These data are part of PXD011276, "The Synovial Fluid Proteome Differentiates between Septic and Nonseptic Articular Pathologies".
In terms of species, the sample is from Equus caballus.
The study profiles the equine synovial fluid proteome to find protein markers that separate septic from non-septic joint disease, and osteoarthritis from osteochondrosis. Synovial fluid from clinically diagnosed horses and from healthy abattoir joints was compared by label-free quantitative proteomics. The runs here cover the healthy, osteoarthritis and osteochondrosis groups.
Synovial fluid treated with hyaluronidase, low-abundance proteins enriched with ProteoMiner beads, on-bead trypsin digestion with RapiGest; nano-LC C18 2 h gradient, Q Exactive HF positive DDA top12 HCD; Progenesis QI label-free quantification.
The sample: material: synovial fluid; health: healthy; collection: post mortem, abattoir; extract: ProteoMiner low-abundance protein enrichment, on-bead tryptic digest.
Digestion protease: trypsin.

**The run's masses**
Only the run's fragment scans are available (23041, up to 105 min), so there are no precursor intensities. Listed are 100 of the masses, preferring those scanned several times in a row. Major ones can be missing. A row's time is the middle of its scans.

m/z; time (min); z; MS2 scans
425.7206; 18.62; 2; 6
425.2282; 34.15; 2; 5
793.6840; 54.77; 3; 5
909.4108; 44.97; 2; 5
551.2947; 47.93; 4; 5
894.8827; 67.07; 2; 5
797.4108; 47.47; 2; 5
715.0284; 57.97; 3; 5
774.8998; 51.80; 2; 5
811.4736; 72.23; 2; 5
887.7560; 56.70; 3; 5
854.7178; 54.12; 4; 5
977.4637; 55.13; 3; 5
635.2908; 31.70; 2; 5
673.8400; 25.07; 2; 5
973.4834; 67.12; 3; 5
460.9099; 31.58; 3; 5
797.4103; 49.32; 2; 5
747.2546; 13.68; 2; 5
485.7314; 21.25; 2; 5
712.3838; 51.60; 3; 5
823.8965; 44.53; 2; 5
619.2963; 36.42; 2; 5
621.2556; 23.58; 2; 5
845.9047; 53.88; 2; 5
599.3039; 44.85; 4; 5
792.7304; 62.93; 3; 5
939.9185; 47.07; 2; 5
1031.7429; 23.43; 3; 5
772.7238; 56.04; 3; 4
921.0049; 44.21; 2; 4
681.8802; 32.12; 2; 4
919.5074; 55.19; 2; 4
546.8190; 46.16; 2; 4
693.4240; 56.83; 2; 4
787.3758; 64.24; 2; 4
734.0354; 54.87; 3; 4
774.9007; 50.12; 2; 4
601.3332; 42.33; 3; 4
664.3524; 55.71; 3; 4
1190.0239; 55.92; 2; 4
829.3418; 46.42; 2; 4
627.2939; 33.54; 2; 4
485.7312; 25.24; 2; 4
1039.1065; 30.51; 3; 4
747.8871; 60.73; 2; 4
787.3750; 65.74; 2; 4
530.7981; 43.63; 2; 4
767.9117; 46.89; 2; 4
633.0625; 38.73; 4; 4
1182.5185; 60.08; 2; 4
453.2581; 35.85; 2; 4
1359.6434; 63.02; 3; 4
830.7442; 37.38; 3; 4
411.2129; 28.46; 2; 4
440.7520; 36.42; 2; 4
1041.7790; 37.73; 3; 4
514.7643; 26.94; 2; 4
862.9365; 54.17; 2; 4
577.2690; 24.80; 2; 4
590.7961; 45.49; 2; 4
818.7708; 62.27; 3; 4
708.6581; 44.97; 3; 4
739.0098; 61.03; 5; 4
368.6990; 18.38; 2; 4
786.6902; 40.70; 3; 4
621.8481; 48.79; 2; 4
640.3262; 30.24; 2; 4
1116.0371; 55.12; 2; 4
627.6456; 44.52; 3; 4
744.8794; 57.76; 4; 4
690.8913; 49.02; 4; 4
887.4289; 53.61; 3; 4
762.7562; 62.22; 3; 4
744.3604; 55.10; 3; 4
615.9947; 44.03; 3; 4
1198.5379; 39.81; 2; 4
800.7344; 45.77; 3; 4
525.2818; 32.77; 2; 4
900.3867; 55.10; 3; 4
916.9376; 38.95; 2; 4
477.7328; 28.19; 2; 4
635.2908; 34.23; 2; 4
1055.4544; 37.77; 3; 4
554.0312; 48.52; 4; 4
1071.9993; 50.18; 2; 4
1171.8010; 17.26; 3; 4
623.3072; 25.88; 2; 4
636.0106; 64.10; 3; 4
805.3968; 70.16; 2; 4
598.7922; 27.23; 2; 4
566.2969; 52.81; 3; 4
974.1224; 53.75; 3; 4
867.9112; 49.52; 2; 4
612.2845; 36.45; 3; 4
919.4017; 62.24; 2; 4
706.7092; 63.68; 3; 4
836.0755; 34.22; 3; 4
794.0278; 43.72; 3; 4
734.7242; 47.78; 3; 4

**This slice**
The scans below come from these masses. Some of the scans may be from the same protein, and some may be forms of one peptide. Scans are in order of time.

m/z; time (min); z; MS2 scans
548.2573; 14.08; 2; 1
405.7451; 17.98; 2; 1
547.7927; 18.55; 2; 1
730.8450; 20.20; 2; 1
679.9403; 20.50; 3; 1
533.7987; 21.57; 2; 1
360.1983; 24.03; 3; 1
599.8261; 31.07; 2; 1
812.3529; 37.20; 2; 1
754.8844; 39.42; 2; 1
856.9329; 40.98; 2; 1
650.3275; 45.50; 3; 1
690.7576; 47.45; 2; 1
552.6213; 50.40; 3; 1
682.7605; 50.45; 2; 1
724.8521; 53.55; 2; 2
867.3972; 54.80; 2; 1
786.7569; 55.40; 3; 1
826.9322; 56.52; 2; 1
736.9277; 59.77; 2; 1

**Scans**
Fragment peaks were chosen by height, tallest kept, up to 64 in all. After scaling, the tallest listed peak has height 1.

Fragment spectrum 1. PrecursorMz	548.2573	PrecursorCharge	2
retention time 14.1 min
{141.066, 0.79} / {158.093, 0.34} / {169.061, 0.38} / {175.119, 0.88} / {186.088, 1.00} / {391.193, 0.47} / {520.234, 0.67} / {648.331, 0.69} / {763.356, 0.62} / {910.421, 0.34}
Annotated peaks: {"y1 +R": 175.119, "y3 +SE": 391.193, "y4 +E": 520.234, "y5 +K": 648.331, "y6 +D": 763.356, "y7 +F": 910.421, "b2 +AN": 186.088, "b2-NH3": 169.061, "a2": 158.093}
Potential peptides:
  ANFDKESER (99%)
Source protein: Importin subunit beta-1 (KPNB1, A0A9L0RDY1)

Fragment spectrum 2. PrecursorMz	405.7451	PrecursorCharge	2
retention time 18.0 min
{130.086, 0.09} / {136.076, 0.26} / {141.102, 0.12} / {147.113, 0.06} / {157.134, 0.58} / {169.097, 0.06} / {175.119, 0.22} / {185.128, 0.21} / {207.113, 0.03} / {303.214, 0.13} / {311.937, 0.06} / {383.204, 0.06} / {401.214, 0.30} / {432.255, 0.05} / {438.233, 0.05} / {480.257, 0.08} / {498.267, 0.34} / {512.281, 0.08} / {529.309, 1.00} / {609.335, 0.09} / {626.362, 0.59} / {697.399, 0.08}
Annotated peaks: {"y1 +R": 175.119, "y3 +PQ(+0.98)": 401.214, "y4 +K": 529.309, "y5 +P": 626.362, "b2 +AL": 185.128, "y3-H2O": 383.204, "y4-NH3": 512.281, "y5-NH3": 609.335, "a2": 157.134}
Potential peptides:
  ALPKPQ(+0.98)R (85%)
  ALKEPPR (5%)
  ALPEPKR (5%)
The evidence is split between these peptides.
Source protein: Hemopexin (HPX, F6X1I8)

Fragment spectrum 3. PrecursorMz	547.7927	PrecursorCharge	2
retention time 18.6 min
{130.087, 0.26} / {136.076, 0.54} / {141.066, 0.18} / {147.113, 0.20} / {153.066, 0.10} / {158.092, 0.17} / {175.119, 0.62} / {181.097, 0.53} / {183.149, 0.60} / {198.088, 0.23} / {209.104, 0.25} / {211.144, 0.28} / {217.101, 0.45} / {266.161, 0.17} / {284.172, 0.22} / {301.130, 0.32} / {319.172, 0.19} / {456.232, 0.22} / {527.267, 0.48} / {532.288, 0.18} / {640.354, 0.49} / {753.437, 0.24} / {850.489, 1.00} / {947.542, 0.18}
Annotated peaks: {"y1 +R": 175.119, "y3 +GS": 319.172, "y4 +H": 456.232, "y5 +A": 527.267, "y6 +I": 640.354, "y7 +I": 753.437, "y8 +P": 850.489, "y9 +P": 947.542, "y1-NH3": 158.092, "b2-CH4SO": 181.097, "a2": 217.101, "internal PI-CO": 183.149, "internal AH": 209.104, "internal PI": 211.144}
Potential peptides:
  M(+15.99)PPIIAHGSR (99%)
Source protein: Sushi domain-containing protein (LOC106783161, F6YWC0)

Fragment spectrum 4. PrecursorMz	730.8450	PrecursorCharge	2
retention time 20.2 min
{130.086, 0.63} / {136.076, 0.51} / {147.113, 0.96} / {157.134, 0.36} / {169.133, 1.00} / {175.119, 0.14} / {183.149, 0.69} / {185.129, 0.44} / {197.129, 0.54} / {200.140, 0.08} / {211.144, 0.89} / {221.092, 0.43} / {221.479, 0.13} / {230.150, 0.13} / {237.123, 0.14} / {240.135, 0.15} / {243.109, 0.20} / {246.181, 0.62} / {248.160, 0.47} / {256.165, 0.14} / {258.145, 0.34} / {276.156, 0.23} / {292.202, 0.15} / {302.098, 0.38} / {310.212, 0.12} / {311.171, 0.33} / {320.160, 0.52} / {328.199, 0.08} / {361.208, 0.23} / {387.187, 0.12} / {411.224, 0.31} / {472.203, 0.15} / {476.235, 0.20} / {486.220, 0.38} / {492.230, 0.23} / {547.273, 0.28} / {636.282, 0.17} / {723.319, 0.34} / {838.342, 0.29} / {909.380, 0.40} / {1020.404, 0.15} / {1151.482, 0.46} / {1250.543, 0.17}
Annotated peaks: {"y1 +K": 147.113, "y2 +E": 276.156, "y4 +SE": 492.230, "y6 +GS": 636.282, "y7 +S": 723.319, "y8 +D": 838.342, "y9 +A": 909.380, "y11 +NQ": 1151.482, "y12 +V": 1250.543, "b2 +LP": 211.144, "b3 +V": 310.212, "y1-NH3": 130.086, "y2-H2O": 258.145, "y3-H2O": 387.187, "y10-NH3": 1020.404, "b3-H2O": 292.202, "a2": 183.149, "internal PV-CO": 169.133, "internal PV": 197.129, "internal NQ": 243.109, "internal PVN": 311.171}
Potential peptides:
  LPVNQADSGSSEEK (99%)
Source protein: Secreted phosphoprotein 1 (SPP1, F7AYC1)

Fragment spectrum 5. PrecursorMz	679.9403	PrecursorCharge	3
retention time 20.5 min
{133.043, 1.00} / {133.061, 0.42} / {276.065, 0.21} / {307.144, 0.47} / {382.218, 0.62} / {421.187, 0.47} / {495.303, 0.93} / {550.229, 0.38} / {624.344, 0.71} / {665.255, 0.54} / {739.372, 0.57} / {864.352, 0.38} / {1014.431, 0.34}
Annotated peaks: {"y2 +C(+57.02)K": 307.144, "y3 +N": 421.187, "y4 +E": 550.229, "y5 +D": 665.255, "y7 +AQ": 864.352, "b4": 382.218, "b5 +L": 495.303, "b6 +E": 624.344, "b7 +D": 739.372, "b9 +C(+57.02)D": 1014.431, "internal DC(+57.02)": 276.065, "imm(C(cam))": 133.043}
Potential peptides:
  RGPALEDC(+57.02)DC(+57.02)AQDENC(+57.02)K (99%)
Source protein: Growth arrest specific 1 (GAS1, A0A9L0R3U8)

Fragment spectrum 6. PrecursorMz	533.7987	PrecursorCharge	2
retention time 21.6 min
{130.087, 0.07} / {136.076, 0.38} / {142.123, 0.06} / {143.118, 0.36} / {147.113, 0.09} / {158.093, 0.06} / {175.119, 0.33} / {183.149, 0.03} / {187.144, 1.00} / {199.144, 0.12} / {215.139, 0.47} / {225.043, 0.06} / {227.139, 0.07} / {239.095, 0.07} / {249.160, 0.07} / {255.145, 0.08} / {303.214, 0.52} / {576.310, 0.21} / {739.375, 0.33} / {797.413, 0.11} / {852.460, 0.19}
Annotated peaks: {"y1 +R": 175.119, "y2 +K": 303.214, "y5 +GTN(+0.98)": 576.310, "y6 +Y": 739.375, "y7 +I": 852.460, "b2 +TL": 215.139, "y1-NH3": 158.093, "a2": 187.144, "imm(Y)": 136.076}
Potential peptides:
  TLIYGTN(+0.98)KR (99%)
Source protein: a variant or close relative of Immmunoglobulin lambda light chain variable region (IGL, A0A0A1E6K4)

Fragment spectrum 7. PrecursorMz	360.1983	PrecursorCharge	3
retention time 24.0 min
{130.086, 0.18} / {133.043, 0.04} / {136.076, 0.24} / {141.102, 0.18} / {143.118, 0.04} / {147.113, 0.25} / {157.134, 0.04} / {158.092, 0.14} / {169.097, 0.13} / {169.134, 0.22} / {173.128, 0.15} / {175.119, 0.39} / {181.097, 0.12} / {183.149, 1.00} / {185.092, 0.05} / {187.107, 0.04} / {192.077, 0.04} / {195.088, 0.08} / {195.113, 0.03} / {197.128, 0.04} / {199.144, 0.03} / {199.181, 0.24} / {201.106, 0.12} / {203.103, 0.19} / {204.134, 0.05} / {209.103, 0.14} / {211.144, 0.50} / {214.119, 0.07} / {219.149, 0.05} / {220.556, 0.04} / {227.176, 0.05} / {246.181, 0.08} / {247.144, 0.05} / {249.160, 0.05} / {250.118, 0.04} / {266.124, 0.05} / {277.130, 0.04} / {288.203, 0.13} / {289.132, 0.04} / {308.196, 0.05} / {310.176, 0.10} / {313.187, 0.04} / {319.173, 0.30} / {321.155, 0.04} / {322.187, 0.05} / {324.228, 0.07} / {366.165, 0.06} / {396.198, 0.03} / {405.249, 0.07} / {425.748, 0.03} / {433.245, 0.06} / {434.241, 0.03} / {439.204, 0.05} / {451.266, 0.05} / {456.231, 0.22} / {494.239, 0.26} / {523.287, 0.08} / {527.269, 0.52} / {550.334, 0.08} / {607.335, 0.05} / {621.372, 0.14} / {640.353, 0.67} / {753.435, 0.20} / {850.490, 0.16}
Relative to scan 3, the neutral mass is about 16.00 Da lighter. Recurring here: that scan's y1, y3, y4, y5, y6, y7 and y8.
Annotated peaks: {"y1 +R": 175.119, "y3 +GS": 319.173, "y4 +H": 456.231, "y5 +A": 527.269, "y6 +I": 640.353, "y7 +I": 753.435, "y8 +P": 850.490, "y8++": 425.748, "y1-NH3": 158.092, "y4-NH3": 439.204, "a2": 201.106, "internal AHG": 266.124, "internal PPI": 308.196, "internal IAH": 322.187, "internal PII": 324.228}
Potential peptides:
  MPPIIAHGSR (99%)
Source protein: Sushi domain-containing protein (LOC106783161, F6YWC0)

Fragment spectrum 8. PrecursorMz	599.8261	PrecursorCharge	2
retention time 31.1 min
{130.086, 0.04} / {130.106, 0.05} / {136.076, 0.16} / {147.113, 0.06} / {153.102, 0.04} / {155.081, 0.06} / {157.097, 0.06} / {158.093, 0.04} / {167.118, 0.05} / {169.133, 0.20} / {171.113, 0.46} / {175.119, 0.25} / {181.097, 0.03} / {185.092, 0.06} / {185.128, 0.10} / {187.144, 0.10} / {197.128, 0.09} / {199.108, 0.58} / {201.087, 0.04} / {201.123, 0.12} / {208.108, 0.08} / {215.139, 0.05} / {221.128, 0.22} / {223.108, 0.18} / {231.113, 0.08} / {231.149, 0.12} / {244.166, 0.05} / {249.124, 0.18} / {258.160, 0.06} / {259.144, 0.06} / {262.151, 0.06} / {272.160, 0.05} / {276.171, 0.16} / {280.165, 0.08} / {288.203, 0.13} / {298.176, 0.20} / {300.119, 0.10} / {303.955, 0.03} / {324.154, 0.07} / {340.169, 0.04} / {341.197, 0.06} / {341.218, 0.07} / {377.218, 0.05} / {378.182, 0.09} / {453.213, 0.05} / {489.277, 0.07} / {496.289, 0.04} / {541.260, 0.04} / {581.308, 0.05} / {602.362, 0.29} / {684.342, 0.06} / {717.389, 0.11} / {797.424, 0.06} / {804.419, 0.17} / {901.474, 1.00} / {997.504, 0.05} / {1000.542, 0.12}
Annotated peaks: {"y1 +R": 175.119, "y2 +S": 262.151, "y4 +QV": 489.277, "y5 +I": 602.362, "y6 +D": 717.389, "y7 +S": 804.419, "y8 +P": 901.474, "y9 +V": 1000.542, "b2 +TP": 199.108, "b3 +V": 298.176, "y1-NH3": 158.093, "b2-H2O": 181.097, "b3-H2O": 280.165, "b4-H2O": 377.218, "a2": 171.113, "internal PS-CO": 157.097, "internal PV-CO": 169.133, "internal PS": 185.092, "internal PV": 197.128, "internal PSD": 300.119, "internal IQV": 341.218, "internal PSDIQ": 541.260}
Potential peptides:
  TPVPSDIQVSR (99%)
Source protein: C-1-tetrahydrofolate synthase, cytoplasmic (MTHFD1, A0A9L0SVF2)
Probably mixed in: SLAELSGHLDR (2+, m/z 599.32): b2 201.123, b3 272.160, y6 684.342, y7 797.424, y9 997.504

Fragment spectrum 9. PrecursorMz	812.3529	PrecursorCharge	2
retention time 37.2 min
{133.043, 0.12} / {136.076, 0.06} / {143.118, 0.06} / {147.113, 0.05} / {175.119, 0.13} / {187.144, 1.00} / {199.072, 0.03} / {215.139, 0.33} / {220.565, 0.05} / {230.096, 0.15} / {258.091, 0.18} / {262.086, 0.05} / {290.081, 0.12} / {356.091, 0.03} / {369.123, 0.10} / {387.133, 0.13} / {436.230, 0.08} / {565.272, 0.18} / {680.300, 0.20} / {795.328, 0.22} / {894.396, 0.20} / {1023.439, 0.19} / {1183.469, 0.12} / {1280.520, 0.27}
Annotated peaks: {"y1 +R": 175.119, "y3 +NF": 436.230, "y4 +E": 565.272, "y5 +D": 680.300, "y6 +D": 795.328, "y7 +V": 894.396, "y8 +E": 1023.439, "y9 +C(+57.02)": 1183.469, "y10 +P": 1280.520, "b2 +TL": 215.139, "a2": 187.144, "internal PC(+57.02)-CO": 230.096, "internal PC(+57.02)": 258.091, "internal C(+57.02)E-CO": 262.086, "internal C(+57.02)E": 290.081, "internal EPC(+57.02)-H2O": 369.123, "internal EPC(+57.02)": 387.133, "imm(C(cam))": 133.043}
Potential peptides:
  TLEPC(+57.02)EVDDENFR (99%)
Source protein: Monocyte differentiation antigen CD14 (CD14, Q9TTT3)

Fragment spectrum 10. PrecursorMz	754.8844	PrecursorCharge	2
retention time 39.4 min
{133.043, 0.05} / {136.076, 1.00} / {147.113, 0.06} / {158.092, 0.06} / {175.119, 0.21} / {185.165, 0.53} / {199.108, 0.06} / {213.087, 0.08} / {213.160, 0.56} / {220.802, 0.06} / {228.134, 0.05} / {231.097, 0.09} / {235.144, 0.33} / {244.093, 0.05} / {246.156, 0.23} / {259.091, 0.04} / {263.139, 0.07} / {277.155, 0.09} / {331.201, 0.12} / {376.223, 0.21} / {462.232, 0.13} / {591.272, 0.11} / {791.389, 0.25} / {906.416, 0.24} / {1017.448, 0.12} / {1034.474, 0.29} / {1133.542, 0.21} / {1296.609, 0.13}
Annotated peaks: {"y1 +R": 175.119, "y2 +A": 246.156, "y4 +SE": 462.232, "y5 +E": 591.272, "y7 +SL": 791.389, "y8 +D": 906.416, "y9 +Q": 1034.474, "y10 +V": 1133.542, "y11 +Y": 1296.609, "b2 +VL": 213.160, "b3 +Y": 376.223, "y1-NH3": 158.092, "y9-NH3": 1017.448, "a2": 185.165, "internal VQ": 228.134, "internal YV-CO": 235.144, "internal QD": 244.093, "internal YV": 263.139, "internal LY": 277.155, "imm(Y)": 136.076}
Potential peptides:
  VLYVQDSLESEAR (99%)
Source protein: Prolyl endopeptidase (PREP, F6YNM7)

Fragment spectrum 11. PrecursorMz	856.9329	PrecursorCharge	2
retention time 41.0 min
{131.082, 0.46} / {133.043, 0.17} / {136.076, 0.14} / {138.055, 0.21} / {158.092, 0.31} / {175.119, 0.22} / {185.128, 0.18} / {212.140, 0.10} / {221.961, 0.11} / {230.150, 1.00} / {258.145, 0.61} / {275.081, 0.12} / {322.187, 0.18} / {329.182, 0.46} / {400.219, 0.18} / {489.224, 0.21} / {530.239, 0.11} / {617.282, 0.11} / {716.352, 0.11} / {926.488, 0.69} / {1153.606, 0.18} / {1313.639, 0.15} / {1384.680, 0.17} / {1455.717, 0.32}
Annotated peaks: {"y1 +R": 175.119, "y4 +GPC(+57.02)": 489.224, "y5 +Q": 617.282, "y6 +V": 716.352, "y8 +PI": 926.488, "y10 +NL": 1153.606, "y11 +C(+57.02)": 1313.639, "y12 +A": 1384.680, "y13 +A": 1455.717, "b2 +(+57.02)-TV": 258.145, "b3 +A": 329.182, "b4 +A": 400.219, "y1-NH3": 158.092, "a1": 131.082, "a2": 230.150, "internal C(+57.02)N": 275.081, "imm(C(cam))": 133.043}
Potential peptides:
  (+57.02)-TVAAC(+57.02)NLPIVQGPC(+57.02)R (65%)
Source protein: Protein AMBP (AMBP, A0A5F5PEG5), if the peptide is right

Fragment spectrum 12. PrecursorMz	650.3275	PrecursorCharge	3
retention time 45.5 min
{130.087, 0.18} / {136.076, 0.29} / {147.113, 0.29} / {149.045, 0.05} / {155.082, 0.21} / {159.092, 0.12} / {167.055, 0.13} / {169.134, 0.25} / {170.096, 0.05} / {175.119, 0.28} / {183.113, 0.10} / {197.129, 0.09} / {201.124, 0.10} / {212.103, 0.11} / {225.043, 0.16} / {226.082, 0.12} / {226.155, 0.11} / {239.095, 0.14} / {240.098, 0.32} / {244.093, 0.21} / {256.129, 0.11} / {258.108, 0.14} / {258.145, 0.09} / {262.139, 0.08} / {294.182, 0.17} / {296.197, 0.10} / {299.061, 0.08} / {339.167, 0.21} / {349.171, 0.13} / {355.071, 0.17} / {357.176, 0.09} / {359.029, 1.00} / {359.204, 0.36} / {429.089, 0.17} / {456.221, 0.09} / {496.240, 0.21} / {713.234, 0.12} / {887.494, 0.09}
Annotated peaks: no ion series assigned
Potential peptides: none found

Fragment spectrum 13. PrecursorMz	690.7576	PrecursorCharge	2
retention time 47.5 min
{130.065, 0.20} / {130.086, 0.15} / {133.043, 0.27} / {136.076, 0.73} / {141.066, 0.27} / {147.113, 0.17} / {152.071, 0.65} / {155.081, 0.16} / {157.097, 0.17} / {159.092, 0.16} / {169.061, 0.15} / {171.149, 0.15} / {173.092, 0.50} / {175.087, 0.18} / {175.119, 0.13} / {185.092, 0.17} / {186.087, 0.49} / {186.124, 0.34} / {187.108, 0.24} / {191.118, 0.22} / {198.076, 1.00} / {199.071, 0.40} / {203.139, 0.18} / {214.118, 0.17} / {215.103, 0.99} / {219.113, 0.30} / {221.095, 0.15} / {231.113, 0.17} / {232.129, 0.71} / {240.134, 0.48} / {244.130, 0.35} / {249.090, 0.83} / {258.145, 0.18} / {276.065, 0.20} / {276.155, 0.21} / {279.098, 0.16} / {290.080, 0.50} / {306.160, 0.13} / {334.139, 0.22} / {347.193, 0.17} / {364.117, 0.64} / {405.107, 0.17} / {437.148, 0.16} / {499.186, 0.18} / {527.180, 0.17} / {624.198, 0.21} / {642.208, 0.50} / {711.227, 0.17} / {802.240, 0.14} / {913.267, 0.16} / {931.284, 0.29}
Annotated peaks: {"y2 +NV": 232.129, "b2 +M(+15.99)T": 249.090, "b3 +D": 364.117, "b4 +Y": 527.180, "b5 +D": 642.208, "b6 +C(+57.02)": 802.240, "b7 +E": 931.284, "y2-H2O": 214.118, "y2-NH3": 215.103, "b2-CH4SO": 185.092, "b5-H2O": 624.198, "b7-H2O": 913.267, "a2": 221.095, "a4": 499.186, "internal DC(+57.02)E": 405.107, "internal C(+57.02)EF": 437.148, "imm(C(cam))": 133.043, "imm(Y)": 136.076}
Potential peptides:
  M(+15.99)TDYDC(+57.02)EFANV (99%)
Source protein: Dermatopontin (DPT, A0A9L0S8Y9)

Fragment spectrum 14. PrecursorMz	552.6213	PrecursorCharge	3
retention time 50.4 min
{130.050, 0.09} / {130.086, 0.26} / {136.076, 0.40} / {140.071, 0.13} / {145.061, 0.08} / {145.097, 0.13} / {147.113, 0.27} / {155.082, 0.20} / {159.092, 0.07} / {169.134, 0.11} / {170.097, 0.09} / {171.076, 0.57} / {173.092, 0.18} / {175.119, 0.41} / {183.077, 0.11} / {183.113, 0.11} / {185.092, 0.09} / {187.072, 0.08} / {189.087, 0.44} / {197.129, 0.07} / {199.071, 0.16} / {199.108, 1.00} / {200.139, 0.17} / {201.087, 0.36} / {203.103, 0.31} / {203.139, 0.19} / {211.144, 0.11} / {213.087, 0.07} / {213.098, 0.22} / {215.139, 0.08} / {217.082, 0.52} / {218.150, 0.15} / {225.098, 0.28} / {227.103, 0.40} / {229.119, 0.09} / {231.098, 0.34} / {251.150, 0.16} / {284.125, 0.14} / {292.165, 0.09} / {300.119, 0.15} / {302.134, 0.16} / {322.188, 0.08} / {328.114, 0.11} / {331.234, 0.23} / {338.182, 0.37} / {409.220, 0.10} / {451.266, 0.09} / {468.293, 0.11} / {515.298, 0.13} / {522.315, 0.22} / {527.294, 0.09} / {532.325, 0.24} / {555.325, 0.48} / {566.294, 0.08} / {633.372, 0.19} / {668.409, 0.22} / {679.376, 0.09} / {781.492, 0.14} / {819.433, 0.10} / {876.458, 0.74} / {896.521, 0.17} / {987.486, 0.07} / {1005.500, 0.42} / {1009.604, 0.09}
Annotated peaks: {"y1 +K": 147.113, "y2 +A": 218.150, "y3 +L": 331.234, "y4 +H": 468.293, "y5 +S": 555.325, "y6 +I": 668.409, "y7 +L": 781.492, "y8 +D": 896.521, "y9 +L": 1009.604, "b2 +TD": 217.082, "y1-NH3": 130.086, "y2-H2O": 200.139, "y4-NH3": 451.266, "b2-H2O": 199.071, "b3-H2O": 300.119, "a2": 189.087, "internal TEA-H2O": 284.125, "internal TEA": 302.134, "internal HLA": 322.188, "internal ISH": 338.182, "internal SHLA": 409.220}
Potential peptides:
  TDTEAELDLISHLAK (99%)
Source protein: C-1-tetrahydrofolate synthase, cytoplasmic (MTHFD1, A0A9L0SVF2)

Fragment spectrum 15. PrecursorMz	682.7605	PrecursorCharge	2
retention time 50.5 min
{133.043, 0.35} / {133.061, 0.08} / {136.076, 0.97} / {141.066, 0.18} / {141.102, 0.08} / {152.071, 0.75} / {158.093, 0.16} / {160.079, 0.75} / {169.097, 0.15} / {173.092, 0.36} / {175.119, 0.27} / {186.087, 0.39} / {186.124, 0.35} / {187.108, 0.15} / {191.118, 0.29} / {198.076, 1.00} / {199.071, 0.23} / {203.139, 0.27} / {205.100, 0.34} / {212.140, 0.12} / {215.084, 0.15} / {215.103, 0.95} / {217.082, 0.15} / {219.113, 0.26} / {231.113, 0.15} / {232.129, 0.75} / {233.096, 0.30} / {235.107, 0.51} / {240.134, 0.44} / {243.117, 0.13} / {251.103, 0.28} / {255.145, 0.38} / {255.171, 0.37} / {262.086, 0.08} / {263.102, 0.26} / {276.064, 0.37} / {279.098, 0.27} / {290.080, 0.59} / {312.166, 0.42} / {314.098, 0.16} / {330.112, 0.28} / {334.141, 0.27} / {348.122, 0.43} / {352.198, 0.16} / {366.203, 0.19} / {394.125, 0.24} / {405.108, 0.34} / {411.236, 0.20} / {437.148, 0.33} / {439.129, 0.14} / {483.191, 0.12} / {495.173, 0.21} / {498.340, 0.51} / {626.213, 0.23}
Relative to scan 13, the neutral mass is about 15.99 Da lighter. The peaks in common include scan 13's y2. Moved by the same mass: scan 13's b2 to 233.096, b3 to 348.122, b5 to 626.213.
Annotated peaks: {"y2 +NV": 232.129, "b2 +MT": 233.096, "b3 +D": 348.122, "b5 +YD": 626.213, "y2-NH3": 215.103, "b2-H2O": 215.084, "b3-H2O": 330.112, "a2": 205.100, "internal DYD": 394.125, "internal DC(+57.02)E": 405.108, "internal C(+57.02)EF": 437.148, "internal YDC(+57.02)": 439.129, "internal TDYD": 495.173, "imm(C(cam))": 133.043, "imm(Y)": 136.076}
Potential peptides:
  MTDYDC(+57.02)EFANV (90%)
Source protein: Dermatopontin (DPT, A0A9L0S8Y9)

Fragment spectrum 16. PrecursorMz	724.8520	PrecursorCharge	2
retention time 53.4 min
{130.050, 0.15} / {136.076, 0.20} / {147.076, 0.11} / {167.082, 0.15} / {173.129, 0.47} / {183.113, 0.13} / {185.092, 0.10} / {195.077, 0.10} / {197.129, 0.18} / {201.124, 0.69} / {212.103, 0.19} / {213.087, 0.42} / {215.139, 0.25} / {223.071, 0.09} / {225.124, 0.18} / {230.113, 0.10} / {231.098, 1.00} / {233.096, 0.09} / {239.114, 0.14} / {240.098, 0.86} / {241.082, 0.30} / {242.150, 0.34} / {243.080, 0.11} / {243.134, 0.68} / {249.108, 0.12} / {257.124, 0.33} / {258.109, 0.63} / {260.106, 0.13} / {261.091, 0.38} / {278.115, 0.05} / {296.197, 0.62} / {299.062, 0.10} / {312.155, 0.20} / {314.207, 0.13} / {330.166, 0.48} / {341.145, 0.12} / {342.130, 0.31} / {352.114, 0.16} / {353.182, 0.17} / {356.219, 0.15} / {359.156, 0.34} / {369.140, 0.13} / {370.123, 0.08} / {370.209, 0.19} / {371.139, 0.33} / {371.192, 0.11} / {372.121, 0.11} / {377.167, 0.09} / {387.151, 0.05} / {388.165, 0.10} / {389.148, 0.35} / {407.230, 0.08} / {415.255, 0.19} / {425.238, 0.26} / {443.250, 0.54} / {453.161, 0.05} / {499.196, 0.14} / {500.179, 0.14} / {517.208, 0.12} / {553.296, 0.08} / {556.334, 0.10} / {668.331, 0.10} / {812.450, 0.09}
Annotated peaks: {"y2 +ET": 249.108, "y3 +Q": 377.167, "b2 +LS": 201.124, "b3 +L": 314.207, "b4 +E": 443.250, "b5 +I": 556.334, "b7 +QQ": 812.450, "y2-H2O": 231.098, "y3-H2O": 359.156, "b2-H2O": 183.113, "b3-H2O": 296.197, "b4-H2O": 425.238, "a2": 173.129, "a4": 415.255, "internal SLE-H2O": 312.155, "internal SLE": 330.166, "internal EIQ-H2O": 353.182, "internal LEI": 356.219, "internal EQE-H2O": 369.140, "internal IQQ": 370.209, "internal QME-H2O": 371.139, "internal EIQ": 371.192, "internal EQE": 387.151, "internal QQM": 388.165, "internal QME": 389.148, "internal QQME": 517.208}
Potential peptides:
  LSLEIQQMEQET (99%)
Source protein: Sushi domain-containing protein (LOC106783161, F6YWC0)

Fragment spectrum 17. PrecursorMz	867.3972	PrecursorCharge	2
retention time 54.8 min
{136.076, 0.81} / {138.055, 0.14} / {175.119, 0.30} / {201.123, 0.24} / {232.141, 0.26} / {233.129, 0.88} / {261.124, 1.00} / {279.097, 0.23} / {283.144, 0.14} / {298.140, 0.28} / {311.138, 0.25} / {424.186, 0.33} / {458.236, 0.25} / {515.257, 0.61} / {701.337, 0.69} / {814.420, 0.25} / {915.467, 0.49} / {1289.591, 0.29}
Annotated peaks: {"y1 +R": 175.119, "y2 +G": 232.141, "y4 +PE": 458.236, "y5 +G": 515.257, "y6 +W": 701.337, "y7 +I": 814.420, "y8 +T": 915.467, "y11 +DC(+57.02)V": 1289.591, "b3-H2O": 298.140, "internal SL": 201.123}
Potential peptides:
  DSLEDC(+57.02)VTIWGPEGR (99%)
Source protein: C-type mannose receptor 2 (MRC2, F6SEM5)

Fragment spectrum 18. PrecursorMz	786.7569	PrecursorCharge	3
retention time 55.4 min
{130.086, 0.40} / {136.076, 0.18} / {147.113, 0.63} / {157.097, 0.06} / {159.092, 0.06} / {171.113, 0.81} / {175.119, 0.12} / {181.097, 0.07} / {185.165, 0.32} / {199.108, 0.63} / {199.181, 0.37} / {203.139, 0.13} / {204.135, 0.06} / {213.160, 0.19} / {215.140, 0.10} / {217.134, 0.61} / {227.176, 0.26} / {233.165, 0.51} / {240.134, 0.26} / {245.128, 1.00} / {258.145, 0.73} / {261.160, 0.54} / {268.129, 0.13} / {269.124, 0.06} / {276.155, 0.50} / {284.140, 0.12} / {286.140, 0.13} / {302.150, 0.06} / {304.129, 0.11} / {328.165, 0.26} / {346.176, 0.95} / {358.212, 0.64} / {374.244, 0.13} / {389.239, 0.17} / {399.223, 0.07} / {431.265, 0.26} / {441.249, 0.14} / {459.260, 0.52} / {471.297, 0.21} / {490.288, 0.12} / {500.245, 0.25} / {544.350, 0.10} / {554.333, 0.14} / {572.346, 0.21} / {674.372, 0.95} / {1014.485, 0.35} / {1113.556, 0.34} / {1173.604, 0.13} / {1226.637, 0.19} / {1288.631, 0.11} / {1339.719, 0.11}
Annotated peaks: {"y1 +K": 147.113, "y2 +E": 276.155, "y3 +I": 389.239, "y4 +T": 490.288, "y6 +PS": 674.372, "y10": 1173.604, "y11 +D": 1288.631, "b2 +TP": 199.108, "b3 +F": 346.176, "b4 +L": 459.260, "b5 +L": 572.346, "y1-NH3": 130.086, "y2-H2O": 258.145, "b2-H2O": 181.097, "b3-H2O": 328.165, "b4-H2O": 441.249, "b5-H2O": 554.333, "a2": 171.113, "a4": 431.265, "a5": 544.350, "internal VG": 157.097, "internal LV-CO": 185.165, "internal LL-CO": 199.181, "internal LV": 213.160, "internal TI": 215.140, "internal PF-CO": 217.134, "internal LL": 227.176, "internal FL-CO": 233.165, "internal PF": 245.128, "internal FL": 261.160, "internal PST-H2O": 268.129, "internal PST": 286.140, "internal PFL": 358.212, "internal FLL": 374.244, "internal PSTI": 399.223, "internal PFLL": 471.297, "internal DLRD": 500.245}
Potential peptides:
  TPFLLVGTQIDLRDDPSTIEK (99%)
Source protein: Cell division control protein 42 homolog (CDC42, A0A9L0SM89)

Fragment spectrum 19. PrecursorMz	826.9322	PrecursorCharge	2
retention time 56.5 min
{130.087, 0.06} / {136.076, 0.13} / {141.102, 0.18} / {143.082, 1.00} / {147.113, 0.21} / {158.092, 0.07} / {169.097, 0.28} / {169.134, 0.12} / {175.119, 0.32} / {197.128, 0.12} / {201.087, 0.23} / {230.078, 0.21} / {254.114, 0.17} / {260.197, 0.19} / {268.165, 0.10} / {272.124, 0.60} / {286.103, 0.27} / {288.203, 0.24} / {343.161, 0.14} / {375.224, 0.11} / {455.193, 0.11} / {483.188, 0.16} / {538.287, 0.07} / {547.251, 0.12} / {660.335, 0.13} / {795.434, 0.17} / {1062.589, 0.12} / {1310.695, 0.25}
Annotated peaks: {"y1 +K": 147.113, "y2 +L": 260.197, "y3 +D": 375.224, "y4 +Y": 538.287, "y11": 1310.695, "b2 +AA": 143.082, "b3 +E": 272.124, "b4 +A": 343.161, "y1-NH3": 130.087, "b3-H2O": 254.114, "internal AP-CO": 141.102, "internal AP": 169.097, "internal AE": 201.087, "internal PSSFQ": 547.251, "internal PSSFQL": 660.335, "imm(Y)": 136.076}
Potential peptides:
  AAEAPSSFQLLYDLK (99%)
Source protein: C-1-tetrahydrofolate synthase, cytoplasmic (MTHFD1, A0A9L0SVF2)

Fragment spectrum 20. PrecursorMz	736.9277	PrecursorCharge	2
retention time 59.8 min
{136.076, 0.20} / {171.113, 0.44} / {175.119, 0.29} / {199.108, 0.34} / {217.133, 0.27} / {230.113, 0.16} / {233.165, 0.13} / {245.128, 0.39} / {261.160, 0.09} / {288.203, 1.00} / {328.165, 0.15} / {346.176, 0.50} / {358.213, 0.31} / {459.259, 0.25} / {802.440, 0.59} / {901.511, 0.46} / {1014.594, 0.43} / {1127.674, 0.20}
Relative to scan 18, the neutral mass is about 885.41 Da lighter. The peaks in common include that scan's b2, b3 and b4. Shifted by that mass: that scan's y10 to 288.203 (y2 here).
Annotated peaks: {"y1 +R": 175.119, "y2 +L": 288.203, "y7": 802.440, "y8 +V": 901.511, "y9 +L": 1014.594, "y10 +L": 1127.674, "b2 +TP": 199.108, "b3 +F": 346.176, "b4 +L": 459.259, "b3-H2O": 328.165, "a2": 171.113, "internal PF-CO": 217.133, "internal TQ": 230.113, "internal FL-CO": 233.165, "internal PF": 245.128, "internal FL": 261.160, "internal PFL": 358.213}
Potential peptides:
  TPFLLVGTQIDLR (99%)
Source protein: Cell division control protein 42 homolog (CDC42, A0A9L0SM89)

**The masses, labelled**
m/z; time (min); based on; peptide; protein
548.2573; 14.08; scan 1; ANFDKESER; KPNB1
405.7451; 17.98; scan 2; ALPKPQ(+0.98)R; HPX
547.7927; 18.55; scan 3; M(+15.99)PPIIAHGSR; Sushi domain-containing protein (F6YWC0)
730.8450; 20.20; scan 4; LPVNQADSGSSEEK; SPP1
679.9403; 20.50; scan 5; RGPALEDC(+57.02)DC(+57.02)AQDENC(+57.02)K; GAS1
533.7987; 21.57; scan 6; TLIYGTN(+0.98)KR; a variant or close relative of IGL
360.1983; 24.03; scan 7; MPPIIAHGSR; Sushi domain-containing protein (F6YWC0)
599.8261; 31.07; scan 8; TPVPSDIQVSR; MTHFD1
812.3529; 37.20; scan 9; TLEPC(+57.02)EVDDENFR; CD14
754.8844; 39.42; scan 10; VLYVQDSLESEAR; PREP
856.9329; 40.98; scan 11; (+57.02)-TVAAC(+57.02)NLPIVQGPC(+57.02)R (uncertain); AMBP, if the peptide is right
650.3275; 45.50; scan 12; unlabelled; -
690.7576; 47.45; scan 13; M(+15.99)TDYDC(+57.02)EFANV; DPT
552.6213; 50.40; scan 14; TDTEAELDLISHLAK; MTHFD1
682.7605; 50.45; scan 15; MTDYDC(+57.02)EFANV; DPT
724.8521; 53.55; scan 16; LSLEIQQMEQET; Sushi domain-containing protein (F6YWC0)
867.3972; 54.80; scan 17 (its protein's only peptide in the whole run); DSLEDC(+57.02)VTIWGPEGR; MRC2 (rests on one peptide)
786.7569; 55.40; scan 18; TPFLLVGTQIDLRDDPSTIEK; CDC42
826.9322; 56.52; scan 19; AAEAPSSFQLLYDLK; MTHFD1
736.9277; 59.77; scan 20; TPFLLVGTQIDLR; CDC42

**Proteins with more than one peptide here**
- Scans 3, 7 and 16: 2 peptides of Sushi domain-containing protein (LOC106783161, F6YWC0). These scans cover residues 36-45 and 182-193 of its 193 residues.
- Scans 8, 14 and 19: 3 peptides of C-1-tetrahydrofolate synthase, cytoplasmic (MTHFD1, A0A9L0SVF2). These scans cover residues 314-324, 761-775 and 805-819 of its 941 residues.
- Scans 18 and 20: 2 peptides of Cell division control protein 42 homolog (CDC42, A0A9L0SM89). These scans cover residues 108-128 of its 218 residues.